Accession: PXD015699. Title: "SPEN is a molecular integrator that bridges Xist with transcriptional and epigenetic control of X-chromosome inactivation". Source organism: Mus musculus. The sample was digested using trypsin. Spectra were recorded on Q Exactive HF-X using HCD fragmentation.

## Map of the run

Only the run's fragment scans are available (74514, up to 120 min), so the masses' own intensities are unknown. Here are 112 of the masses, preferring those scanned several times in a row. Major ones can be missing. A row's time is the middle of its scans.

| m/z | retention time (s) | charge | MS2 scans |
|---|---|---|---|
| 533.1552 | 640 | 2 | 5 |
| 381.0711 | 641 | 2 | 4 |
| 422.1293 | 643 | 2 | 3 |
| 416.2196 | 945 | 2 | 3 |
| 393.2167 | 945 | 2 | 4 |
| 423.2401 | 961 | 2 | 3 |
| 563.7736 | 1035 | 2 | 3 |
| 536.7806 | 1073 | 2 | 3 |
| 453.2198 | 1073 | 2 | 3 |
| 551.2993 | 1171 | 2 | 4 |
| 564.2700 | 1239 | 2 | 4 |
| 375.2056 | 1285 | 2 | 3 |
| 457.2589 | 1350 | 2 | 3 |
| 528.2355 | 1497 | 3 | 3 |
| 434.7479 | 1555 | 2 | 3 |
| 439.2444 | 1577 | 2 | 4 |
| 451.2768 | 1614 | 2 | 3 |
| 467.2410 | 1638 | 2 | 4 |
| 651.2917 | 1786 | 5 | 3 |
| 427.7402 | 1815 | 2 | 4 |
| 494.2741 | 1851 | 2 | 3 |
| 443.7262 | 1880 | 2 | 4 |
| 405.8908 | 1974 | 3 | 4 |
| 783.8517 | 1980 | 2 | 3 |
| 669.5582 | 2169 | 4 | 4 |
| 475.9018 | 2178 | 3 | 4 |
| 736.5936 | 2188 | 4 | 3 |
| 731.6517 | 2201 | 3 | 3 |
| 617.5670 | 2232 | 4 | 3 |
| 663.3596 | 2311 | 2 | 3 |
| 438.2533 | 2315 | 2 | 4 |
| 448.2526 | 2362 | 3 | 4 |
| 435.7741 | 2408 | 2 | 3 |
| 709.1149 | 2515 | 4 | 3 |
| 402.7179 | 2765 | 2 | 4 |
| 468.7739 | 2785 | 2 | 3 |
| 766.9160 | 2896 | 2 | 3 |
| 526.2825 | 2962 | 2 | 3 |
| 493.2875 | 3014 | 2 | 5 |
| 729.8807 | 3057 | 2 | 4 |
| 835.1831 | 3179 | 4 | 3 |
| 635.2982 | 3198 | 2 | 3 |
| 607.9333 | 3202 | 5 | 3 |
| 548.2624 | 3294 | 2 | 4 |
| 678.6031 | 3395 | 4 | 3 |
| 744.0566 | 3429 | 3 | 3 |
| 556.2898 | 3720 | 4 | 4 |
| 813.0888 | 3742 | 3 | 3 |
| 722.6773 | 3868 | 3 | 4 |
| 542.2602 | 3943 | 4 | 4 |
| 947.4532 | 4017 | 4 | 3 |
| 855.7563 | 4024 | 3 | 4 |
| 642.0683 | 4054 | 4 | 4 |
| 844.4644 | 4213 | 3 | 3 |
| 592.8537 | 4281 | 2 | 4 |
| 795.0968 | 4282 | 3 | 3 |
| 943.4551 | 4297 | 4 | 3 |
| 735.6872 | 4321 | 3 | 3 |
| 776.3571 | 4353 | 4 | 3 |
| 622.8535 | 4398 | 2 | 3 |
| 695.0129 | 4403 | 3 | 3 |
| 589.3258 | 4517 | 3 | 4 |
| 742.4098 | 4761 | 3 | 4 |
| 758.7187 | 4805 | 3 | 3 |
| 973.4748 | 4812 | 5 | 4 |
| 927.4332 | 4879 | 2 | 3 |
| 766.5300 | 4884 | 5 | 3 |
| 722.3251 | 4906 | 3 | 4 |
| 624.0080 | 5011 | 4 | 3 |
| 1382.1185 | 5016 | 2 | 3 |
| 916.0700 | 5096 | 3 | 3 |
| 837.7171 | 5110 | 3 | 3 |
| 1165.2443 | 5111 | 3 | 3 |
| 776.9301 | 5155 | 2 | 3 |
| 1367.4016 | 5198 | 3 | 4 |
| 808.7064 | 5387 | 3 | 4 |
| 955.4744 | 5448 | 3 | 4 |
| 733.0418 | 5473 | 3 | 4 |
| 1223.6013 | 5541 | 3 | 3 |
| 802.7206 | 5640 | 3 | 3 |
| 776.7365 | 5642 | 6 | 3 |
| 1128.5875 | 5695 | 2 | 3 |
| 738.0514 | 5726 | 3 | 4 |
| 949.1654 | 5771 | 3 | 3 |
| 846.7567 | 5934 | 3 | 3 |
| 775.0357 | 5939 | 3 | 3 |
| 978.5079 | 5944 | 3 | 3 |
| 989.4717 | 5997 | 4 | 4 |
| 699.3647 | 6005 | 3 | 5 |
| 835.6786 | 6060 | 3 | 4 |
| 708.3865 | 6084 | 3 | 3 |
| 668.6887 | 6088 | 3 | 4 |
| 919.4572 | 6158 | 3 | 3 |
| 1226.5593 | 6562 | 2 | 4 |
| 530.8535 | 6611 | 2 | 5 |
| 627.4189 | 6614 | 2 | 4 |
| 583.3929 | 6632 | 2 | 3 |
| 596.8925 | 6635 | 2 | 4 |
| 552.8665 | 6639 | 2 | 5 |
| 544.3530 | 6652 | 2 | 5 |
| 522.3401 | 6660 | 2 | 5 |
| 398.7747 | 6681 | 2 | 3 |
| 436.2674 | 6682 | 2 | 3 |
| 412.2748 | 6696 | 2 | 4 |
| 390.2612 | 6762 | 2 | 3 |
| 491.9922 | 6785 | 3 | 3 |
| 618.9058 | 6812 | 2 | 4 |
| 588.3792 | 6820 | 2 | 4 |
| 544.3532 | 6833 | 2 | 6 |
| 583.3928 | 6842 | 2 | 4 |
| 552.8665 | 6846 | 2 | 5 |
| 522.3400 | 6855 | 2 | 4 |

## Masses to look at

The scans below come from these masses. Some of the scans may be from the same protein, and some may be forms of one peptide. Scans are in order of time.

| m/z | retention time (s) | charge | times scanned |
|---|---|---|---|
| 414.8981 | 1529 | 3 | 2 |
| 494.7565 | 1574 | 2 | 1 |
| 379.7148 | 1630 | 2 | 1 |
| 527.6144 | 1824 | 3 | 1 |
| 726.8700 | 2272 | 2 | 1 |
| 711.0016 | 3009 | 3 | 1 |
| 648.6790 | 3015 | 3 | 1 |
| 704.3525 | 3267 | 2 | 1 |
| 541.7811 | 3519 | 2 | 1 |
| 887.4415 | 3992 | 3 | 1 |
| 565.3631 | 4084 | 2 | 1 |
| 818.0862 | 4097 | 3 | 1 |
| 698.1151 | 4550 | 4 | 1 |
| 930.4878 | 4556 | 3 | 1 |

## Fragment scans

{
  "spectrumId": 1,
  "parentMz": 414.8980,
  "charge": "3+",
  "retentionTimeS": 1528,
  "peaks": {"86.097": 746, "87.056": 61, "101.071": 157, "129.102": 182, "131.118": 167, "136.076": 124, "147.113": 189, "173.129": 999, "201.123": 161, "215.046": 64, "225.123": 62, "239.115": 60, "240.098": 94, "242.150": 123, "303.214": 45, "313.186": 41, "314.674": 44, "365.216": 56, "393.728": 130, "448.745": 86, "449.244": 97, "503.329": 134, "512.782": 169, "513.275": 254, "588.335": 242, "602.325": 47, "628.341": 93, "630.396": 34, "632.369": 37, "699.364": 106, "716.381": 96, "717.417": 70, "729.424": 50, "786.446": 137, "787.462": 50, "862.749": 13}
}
Ion assignments: 173.129 a2, 86.097 Imm-L/I, 513.275 y9-NH3(2+), 147.113 y1, 129.102 y1-H2O, 512.782 y9-H2O(2+), 201.123 b2, 101.071 Imm-Q, 786.446 y7, 503.329 y4, 393.728 y7(2+), 242.150 internal-LQ, 449.244 y8-NH3(2+), 365.216 y6(2+), 729.424 y6, 303.214 y2, 632.369 y5
Top candidate: SLQQGPESLRK [99%]

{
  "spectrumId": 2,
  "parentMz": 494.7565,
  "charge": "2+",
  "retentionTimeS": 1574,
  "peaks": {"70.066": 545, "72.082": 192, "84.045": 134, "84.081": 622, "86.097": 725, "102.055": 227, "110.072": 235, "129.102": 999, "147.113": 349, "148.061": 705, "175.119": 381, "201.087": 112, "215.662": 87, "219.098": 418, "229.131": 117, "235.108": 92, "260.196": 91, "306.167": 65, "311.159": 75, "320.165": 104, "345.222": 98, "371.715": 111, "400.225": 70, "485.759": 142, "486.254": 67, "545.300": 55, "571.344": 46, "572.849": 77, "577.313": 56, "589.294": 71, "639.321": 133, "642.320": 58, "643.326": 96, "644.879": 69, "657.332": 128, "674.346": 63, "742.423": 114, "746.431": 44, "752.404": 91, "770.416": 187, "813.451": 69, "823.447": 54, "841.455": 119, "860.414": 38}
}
Ion assignments: 86.097 Imm-L/I, 148.061 y1, 219.098 y2, 102.055 a1, 72.082 Imm-V, 770.416 b7, 84.045 Imm-E-H2O, 639.321 b6-H2O, 657.332 b6, 841.455 b8, 742.423 a7, 201.087 b2, 320.165 b6-H2O(2+), 752.404 b7-H2O, 823.447 b8-H2O
Top candidate: EAVRNSLAE [95%]

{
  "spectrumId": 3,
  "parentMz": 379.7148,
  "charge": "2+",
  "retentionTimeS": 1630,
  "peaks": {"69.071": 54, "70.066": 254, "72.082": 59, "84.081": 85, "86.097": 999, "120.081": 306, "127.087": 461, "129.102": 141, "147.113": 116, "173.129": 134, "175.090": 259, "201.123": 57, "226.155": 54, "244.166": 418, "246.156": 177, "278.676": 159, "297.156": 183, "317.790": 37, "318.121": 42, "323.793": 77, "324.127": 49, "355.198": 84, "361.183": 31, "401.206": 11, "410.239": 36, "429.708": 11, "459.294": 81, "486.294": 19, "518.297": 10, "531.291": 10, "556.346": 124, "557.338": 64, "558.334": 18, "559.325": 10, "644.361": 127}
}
Ion assignments: 244.166 y2, 70.066 Imm-P, 297.156 b7-H2O(2+), 278.676 y5(2+), 129.102 y1-H2O, 556.346 y5, 147.113 y1, 84.081 Imm-K-NH3, 459.294 y4, 226.155 y2-H2O, 410.239 internal-PSKP
Top candidate: SGGPSKPK selected as M+1 [80%]; KPSMAPK [15%]

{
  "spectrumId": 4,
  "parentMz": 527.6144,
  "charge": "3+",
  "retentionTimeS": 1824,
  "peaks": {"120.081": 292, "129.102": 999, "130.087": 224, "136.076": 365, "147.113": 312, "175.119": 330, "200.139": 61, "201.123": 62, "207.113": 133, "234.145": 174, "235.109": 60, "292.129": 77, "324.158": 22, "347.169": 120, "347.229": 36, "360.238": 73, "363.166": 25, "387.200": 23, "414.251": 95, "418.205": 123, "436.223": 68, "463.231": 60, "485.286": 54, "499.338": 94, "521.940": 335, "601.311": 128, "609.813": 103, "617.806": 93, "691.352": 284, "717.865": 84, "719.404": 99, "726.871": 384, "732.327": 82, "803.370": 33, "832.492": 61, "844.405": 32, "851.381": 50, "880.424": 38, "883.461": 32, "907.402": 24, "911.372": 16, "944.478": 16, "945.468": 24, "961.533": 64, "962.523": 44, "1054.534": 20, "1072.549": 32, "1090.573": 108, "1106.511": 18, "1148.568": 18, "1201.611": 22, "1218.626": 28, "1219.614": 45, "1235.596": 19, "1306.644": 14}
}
Ion assignments: 129.102 y1-H2O, 726.871 y12(2+), 136.076 Imm-Y, 521.940 precursor-NH3(3+), 147.113 y1, 691.352 y11(2+), 130.087 y1-NH3, 234.145 y2, 207.113 internal-AY-CO, 601.311 y10-NH3(2+), 1090.573 y9, 719.404 y6, 617.806 b10(2+), 717.865 b12(2+), 732.327 b6-NH3, 292.129 internal-YQ, 961.533 y8, 201.123 internal-LS, 832.492 y7, 200.139 b2, 235.109 internal-AY, 347.229 y3, 1218.626 y10, 363.166 internal-AYQ, 1201.611 y10-NH3
Top candidate: KAYQEELSRELSK [99%]

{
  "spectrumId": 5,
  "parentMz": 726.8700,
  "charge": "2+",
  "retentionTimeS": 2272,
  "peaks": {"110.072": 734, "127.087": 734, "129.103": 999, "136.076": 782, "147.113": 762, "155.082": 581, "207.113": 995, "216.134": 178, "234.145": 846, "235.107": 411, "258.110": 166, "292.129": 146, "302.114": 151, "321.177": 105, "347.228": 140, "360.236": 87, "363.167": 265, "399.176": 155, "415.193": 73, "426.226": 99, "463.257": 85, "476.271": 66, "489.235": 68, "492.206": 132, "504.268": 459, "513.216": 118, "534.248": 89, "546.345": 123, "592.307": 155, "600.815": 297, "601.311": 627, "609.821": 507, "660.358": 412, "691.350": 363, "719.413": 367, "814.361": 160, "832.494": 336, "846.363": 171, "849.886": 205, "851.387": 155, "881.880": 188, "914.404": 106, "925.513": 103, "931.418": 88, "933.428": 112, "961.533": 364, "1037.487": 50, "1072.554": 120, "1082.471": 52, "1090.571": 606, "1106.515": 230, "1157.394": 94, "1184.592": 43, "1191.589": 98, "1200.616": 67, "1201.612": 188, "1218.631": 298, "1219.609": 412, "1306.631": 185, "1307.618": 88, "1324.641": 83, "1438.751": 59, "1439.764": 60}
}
Against scan 4, the neutral mass is about 128.10 Da lighter. Shared peaks include that scan's y2, y3, y6, y7, y8, y9, y10 and y11(2+).
Ion assignments: 129.103 y1-H2O, 207.113 a2, 234.145 y2, 136.076 Imm-Y, 147.113 y1, 601.311 y10-NH3(2+), 1090.571 y9, 609.821 y10(2+), 1219.609 b10, 235.107 b2, 719.413 y6, 961.533 y8, 691.350 y11(2+), 832.494 y7, 1218.631 y10, 600.815 y10-H2O(2+), 363.167 b3, 1106.515 b9, 1201.612 y10-NH3, 1306.631 b11, 216.134 y2-H2O, 258.110 internal-QE, 292.129 internal-YQ, 347.228 y3, 492.206 b4, 1072.554 y9-H2O, 489.235 b8(2+), 1200.616 y10-H2O, 476.271 y4
Top candidate: AYQEELSRELSK [99%]

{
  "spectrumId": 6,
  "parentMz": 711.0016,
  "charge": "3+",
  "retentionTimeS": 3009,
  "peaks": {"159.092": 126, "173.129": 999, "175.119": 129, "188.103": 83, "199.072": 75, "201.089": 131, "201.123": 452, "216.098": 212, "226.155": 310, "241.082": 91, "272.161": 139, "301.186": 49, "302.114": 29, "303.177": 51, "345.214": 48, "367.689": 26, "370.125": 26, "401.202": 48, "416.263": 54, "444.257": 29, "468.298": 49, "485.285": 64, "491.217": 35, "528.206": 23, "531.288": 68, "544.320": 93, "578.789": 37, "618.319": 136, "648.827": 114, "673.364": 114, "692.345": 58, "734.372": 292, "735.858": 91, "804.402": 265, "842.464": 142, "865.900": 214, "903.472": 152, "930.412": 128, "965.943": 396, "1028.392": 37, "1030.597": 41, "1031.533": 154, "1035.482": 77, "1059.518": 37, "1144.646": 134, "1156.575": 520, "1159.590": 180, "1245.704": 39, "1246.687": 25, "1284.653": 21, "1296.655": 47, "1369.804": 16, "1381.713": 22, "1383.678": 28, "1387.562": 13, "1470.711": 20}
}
Ion assignments: 173.129 a2, 201.123 b2, 965.943 y16(2+), 804.402 y6, 865.900 y14(2+), 1159.590 y9, 1031.533 y8, 903.472 y7, 272.161 b3, 201.089 internal-AE, 175.119 y1, 648.827 y10(2+), 673.364 y5, 544.320 y4, 735.858 y12(2+), 692.345 y11(2+), 416.263 y3, 303.177 y2, 401.202 b4, 1296.655 y10, 1383.678 y11, 1470.711 y12
Top candidate: SLAEMESSHQQVMEQLQR [99%]

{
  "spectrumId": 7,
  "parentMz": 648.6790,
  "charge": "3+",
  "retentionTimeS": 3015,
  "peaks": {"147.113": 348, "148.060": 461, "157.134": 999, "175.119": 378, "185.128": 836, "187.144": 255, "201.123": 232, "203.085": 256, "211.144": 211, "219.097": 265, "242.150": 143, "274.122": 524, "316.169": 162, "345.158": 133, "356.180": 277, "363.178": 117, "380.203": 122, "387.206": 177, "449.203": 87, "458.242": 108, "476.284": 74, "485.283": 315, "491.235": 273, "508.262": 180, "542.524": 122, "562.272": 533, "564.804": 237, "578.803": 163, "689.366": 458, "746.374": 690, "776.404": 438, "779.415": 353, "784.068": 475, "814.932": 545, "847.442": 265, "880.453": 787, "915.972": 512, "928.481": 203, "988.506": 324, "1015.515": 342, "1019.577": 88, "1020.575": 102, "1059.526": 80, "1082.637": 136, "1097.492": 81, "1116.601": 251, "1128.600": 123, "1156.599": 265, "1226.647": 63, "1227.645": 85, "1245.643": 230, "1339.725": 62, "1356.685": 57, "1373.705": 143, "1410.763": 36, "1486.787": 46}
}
Against scan 2, the neutral mass is about 955.52 Da heavier. Recurring here: that scan's y1 and y2. Shifted by that mass: that scan's b2 to 1156.599 (b11 here).
Ion assignments: 157.134 a2, 185.128 b2, 880.453 y16(2+), 814.932 y15(2+), 274.122 internal-AMA, 915.972 y17(2+), 148.060 y1, 779.415 y14(2+), 988.506 y9, 219.097 y2, 1156.599 b11, 203.085 internal-AM, 1116.601 y10, 201.123 internal-SL, 1245.643 y11, 387.206 b4, 578.803 b11(2+), 316.169 b3, 1373.705 y12, 242.150 internal-LQ, 345.158 internal-AMAA, 458.242 b5, 1356.685 y12-NH3, 1486.787 y13
Top candidate: LAMAALQEKEAVRNSLAE [99%]

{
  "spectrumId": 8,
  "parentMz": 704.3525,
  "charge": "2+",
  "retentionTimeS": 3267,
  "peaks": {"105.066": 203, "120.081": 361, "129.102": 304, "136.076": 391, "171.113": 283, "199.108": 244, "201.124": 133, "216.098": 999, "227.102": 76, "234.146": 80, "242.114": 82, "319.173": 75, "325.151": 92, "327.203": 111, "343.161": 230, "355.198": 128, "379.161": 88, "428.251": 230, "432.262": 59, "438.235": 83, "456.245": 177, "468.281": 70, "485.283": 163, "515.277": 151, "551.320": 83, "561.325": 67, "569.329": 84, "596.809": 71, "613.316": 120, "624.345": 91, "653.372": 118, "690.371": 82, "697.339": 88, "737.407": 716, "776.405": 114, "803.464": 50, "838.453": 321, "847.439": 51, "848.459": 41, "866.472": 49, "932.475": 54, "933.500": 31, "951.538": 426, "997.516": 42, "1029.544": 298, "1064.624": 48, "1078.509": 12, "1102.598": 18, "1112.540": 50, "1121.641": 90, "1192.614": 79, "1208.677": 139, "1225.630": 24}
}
Ion assignments: 216.098 b2, 136.076 Imm-Y, 129.102 y1-H2O, 1029.544 y9, 515.277 y9(2+), 379.161 b3, 697.339 internal-PEIEEV, 690.371 y6, 234.146 y2, 1192.614 y10, 596.809 y10(2+), 561.325 y5, 803.464 y7
Top candidate: SQYPEIEEVVSK [99%]

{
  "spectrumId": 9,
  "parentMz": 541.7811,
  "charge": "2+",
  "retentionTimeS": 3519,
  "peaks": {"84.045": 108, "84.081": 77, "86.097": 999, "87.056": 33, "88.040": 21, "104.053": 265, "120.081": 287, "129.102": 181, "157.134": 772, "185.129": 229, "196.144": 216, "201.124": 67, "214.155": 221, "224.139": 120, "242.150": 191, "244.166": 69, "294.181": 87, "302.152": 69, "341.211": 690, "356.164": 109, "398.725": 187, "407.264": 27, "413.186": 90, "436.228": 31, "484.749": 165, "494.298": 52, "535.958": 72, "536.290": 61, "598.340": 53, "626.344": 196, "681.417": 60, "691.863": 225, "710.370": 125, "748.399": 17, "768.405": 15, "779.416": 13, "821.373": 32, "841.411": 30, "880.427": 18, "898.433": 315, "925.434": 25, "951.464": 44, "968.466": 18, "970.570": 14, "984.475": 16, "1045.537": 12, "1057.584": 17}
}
Ion assignments: 86.097 Imm-L/I, 157.134 a2, 898.433 y8, 120.081 Imm-F, 104.053 Imm-M, 185.129 b2, 214.155 a3, 242.150 b3, 129.102 y1-H2O, 710.370 y6, 224.139 b3-H2O, 84.045 Imm-E-H2O, 294.181 y2, 84.081 Imm-K-NH3, 302.152 internal-LGM, 201.124 internal-SL, 494.298 y4, 841.411 y7, 407.264 y3, 880.427 y8-H2O
Top candidate: ALGMSESLFK [99%]

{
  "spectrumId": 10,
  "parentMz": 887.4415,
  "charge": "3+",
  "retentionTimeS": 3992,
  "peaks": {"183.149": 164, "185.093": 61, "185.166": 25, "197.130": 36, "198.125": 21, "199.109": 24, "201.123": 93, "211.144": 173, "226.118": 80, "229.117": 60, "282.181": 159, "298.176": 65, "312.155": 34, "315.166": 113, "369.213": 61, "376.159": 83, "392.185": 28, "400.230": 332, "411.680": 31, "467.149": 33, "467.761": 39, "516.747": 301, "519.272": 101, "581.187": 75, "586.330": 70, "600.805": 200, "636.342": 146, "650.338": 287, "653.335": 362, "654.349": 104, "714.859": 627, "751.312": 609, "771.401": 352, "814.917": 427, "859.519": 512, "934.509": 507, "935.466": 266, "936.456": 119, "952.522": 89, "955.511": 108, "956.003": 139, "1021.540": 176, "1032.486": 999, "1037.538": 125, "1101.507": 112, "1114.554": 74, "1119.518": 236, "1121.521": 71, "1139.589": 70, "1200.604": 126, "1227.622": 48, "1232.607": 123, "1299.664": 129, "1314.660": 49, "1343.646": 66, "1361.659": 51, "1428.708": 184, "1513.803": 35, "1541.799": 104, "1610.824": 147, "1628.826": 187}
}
Ion assignments: 1032.486 y9, 714.859 b13(2+), 751.312 y6, 934.509 y9-H3PO4, 814.917 b15(2+), 653.335 y6-H3PO4, 771.401 b14(2+), 400.230 y3, 516.747 y9(2+), 650.338 b12(2+), 1119.518 y10, 600.805 b11(2+), 1628.826 b15, 1428.708 b13, 1021.540 y10-H3PO4, 211.144 internal-PL, 183.149 internal-PL-CO, 282.181 internal-PLA, 1610.824 b15-H2O, 1299.664 b12, 1200.604 b11, 1037.538 b10, 1232.607 y11, 315.166 b3, 1101.507 y10-H2O, 955.511 b18(2+), 1541.799 b14, 519.272 b10(2+), 201.123 internal-SL, 376.159 y6(2+), 226.118 b5-H2O(2+), 1343.646 y12-H2O, 298.176 internal-PSL, 369.213 internal-SPLA, 185.093 internal-PS, 229.117 internal-LD, 467.761 y9-H3PO4(2+), 1513.803 a14, 411.680 y7(2+)
Top candidate: KADGPRPSLDYVELSPLAPSS(+79.97)PQR [80%]; KADGPRPSLDYVELSPLAPS(+79.97)SPQR [10%]

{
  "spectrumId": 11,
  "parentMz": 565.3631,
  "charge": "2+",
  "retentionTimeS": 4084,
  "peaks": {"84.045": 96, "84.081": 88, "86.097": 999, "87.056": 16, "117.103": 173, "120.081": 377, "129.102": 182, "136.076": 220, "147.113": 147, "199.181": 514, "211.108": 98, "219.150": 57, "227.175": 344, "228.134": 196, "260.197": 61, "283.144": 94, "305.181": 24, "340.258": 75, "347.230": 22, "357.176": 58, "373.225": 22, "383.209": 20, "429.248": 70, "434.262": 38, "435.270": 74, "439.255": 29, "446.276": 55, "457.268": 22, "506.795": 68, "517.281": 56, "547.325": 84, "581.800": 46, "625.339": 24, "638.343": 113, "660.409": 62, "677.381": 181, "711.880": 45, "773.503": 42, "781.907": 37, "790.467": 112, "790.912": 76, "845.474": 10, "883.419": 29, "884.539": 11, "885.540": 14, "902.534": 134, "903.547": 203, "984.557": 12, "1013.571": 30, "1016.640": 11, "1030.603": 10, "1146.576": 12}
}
Ion assignments: 86.097 Imm-L/I, 199.181 a2, 227.175 b2, 903.547 y9, 129.102 y1-H2O, 677.381 y7, 147.113 y1, 790.467 y8, 84.081 Imm-K-NH3, 340.258 b3, 260.197 y2, 434.262 y4, 347.230 y3, 885.540 y9-H2O, 1016.640 y10
Top candidate: LILLGSVSSLK [99%]
Likely co-fragmented peptide: VQEIITWLK, charge 2, m/z 565.33; its peaks: 228.134 b2, 357.176 b3, 446.276 y3, 547.325 y4, 660.409 y5, 902.534 y7

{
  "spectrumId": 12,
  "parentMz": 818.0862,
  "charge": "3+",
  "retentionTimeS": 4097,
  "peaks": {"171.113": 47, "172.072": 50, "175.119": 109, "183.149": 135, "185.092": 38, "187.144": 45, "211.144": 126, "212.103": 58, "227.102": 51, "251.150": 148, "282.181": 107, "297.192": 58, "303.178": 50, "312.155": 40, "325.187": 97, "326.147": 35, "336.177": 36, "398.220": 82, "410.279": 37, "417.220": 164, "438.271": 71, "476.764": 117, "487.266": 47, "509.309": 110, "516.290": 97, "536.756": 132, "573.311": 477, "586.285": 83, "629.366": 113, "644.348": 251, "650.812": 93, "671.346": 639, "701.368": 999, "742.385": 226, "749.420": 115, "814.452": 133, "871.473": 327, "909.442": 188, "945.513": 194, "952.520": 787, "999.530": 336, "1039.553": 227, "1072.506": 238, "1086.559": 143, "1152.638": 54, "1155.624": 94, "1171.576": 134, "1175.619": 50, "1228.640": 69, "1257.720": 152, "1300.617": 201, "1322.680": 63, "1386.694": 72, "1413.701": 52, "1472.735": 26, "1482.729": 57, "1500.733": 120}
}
Ion assignments: 952.520 y9, 671.346 y6, 1072.506 b10, 1039.553 y10, 742.385 y7, 1300.617 b12, 909.442 b9, 183.149 internal-PL-CO, 1171.576 b11, 536.756 b10(2+), 211.144 internal-PL, 1500.733 b14, 476.764 y9(2+), 175.119 y1, 282.181 internal-PLA, 650.812 b12(2+), 586.285 b11(2+), 1482.729 b14-H2O, 1152.638 y11, 1413.701 b13, 303.178 y2, 487.266 y4, 185.092 internal-PS, 336.177 y6(2+), 1472.735 a14
Top candidate: ADGPRPSLDYVELSPLAPSSPQR [99%]

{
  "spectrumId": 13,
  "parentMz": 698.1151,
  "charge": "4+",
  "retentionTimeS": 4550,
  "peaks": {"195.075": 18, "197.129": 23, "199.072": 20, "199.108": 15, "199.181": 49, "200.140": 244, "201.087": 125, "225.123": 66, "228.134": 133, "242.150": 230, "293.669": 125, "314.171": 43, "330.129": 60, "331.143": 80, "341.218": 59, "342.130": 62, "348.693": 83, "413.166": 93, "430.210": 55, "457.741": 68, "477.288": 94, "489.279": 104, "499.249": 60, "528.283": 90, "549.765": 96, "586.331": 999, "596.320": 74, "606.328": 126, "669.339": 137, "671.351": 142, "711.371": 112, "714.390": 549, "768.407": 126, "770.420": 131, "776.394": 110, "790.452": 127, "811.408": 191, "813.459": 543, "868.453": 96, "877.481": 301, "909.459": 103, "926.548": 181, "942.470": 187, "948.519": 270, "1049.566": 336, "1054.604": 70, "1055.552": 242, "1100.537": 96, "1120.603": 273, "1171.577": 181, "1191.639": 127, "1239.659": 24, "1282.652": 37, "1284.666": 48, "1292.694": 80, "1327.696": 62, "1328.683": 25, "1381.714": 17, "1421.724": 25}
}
Ion assignments: 1049.566 y10, 877.481 y8, 1120.603 y11, 948.519 y9, 1055.552 b8, 242.150 b2, 811.408 y16(2+), 942.470 b7, 1191.639 y12, 790.452 y7, 606.328 y5, 711.371 y14(2+), 477.288 y4, 528.283 b8(2+), 1292.694 y13, 596.320 y12(2+), 225.123 b2-NH3, 499.249 b4, 330.129 internal-AEE, 314.171 b5(2+), 1421.724 y14, 1239.659 b10
Top candidate: LQQEKEWLLAEETAATASAIEAMKK [99%]

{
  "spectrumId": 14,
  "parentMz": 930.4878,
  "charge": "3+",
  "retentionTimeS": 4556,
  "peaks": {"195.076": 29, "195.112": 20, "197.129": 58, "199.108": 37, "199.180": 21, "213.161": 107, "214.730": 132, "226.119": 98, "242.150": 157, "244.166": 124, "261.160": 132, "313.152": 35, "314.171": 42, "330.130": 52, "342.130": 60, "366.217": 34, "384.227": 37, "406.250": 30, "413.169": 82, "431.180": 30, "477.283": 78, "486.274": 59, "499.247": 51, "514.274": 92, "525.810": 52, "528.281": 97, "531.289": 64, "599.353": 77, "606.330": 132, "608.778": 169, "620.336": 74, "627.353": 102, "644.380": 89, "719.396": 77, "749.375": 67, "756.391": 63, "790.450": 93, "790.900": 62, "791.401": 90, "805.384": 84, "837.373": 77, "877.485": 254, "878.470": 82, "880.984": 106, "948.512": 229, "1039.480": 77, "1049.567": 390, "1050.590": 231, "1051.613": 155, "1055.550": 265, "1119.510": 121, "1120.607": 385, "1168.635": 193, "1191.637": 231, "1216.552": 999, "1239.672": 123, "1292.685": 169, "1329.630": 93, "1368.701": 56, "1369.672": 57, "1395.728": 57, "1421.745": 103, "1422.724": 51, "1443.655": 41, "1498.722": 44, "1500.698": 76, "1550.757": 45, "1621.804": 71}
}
Same neutral mass as scan 13, in a different charge state and at about the same time. Recurring here: scan 13's y7, y8, y9, y10, y11, y12, y13 and y14.
Ion assignments: 1049.567 y10, 1120.607 y11, 1055.550 b8, 877.485 y8, 1191.637 y12, 948.512 y9, 1168.635 b9, 1292.685 y13, 242.150 b2, 606.330 y5, 1239.672 b10, 1421.745 y14, 627.353 b5, 528.281 b8(2+), 790.450 y7, 791.401 b13-NH3(2+), 477.283 y4, 599.353 a5, 620.336 b10(2+), 1621.804 y16, 749.375 b12(2+), 756.391 b6, 790.900 b13-H2O(2+), 1368.701 b11, 330.130 internal-AEE, 499.247 b4, 1550.757 y15, 314.171 b5(2+), 406.250 y3, 431.180 internal-AEET, 195.112 y3-NH3(2+)
Top candidate: LQQEKEWLLAEETAATASAIEAMKK [99%]
Likely co-fragmented peptide: LFVGNLPPDITEEEMR, charge 2, m/z 930.47; its peaks: 261.160 b2, 531.289 b5, 644.380 b6, 1216.552 y10, 1329.630 y11, 1500.698 y13

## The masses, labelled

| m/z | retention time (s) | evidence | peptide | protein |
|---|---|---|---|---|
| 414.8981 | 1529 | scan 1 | SLQQGPESLRK | Triobp |
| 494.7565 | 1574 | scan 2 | EAVRNSLAE | Triobp |
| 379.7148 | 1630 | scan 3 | SGGPSKPK selected as M+1 (uncertain) | - |
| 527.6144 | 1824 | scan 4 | KAYQEELSRELSK | Triobp |
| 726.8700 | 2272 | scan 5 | AYQEELSRELSK | Triobp |
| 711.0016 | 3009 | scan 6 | SLAEMESSHQQVMEQLQR | Triobp |
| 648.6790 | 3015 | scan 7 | LAMAALQEKEAVRNSLAE | Triobp |
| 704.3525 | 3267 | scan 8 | SQYPEIEEVVSK | Ndufaf4 |
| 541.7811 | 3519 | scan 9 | ALGMSESLFK | Dna2 |
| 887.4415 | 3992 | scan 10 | KADGPRPSLDYVELSPLAPSS(+79.97)PQR (site uncertain) | Triobp |
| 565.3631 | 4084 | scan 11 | LILLGSVSSLK | Dna2 |
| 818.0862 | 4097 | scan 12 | ADGPRPSLDYVELSPLAPSSPQR | Triobp |
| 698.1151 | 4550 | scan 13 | LQQEKEWLLAEETAATASAIEAMKK | Triobp |
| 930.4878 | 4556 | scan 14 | LQQEKEWLLAEETAATASAIEAMKK | Triobp |

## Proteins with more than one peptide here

- Scans 1, 2, 4, 5, 6, 7, 10, 12, 13 and 14: 9 peptides of TRIO and F-actin-binding protein (Triobp, Q99KW3). These scans cover residues 1584-1607, 1764-1781, 1790-1826, 1829-1839 and 1997-2014 of its 2014 residues.
- Scans 9 and 11: 2 peptides of DNA replication ATP-dependent helicase/nuclease DNA2 (Dna2, Q6ZQJ5). These scans cover residues 803-812 and 1013-1023 of its 1062 residues.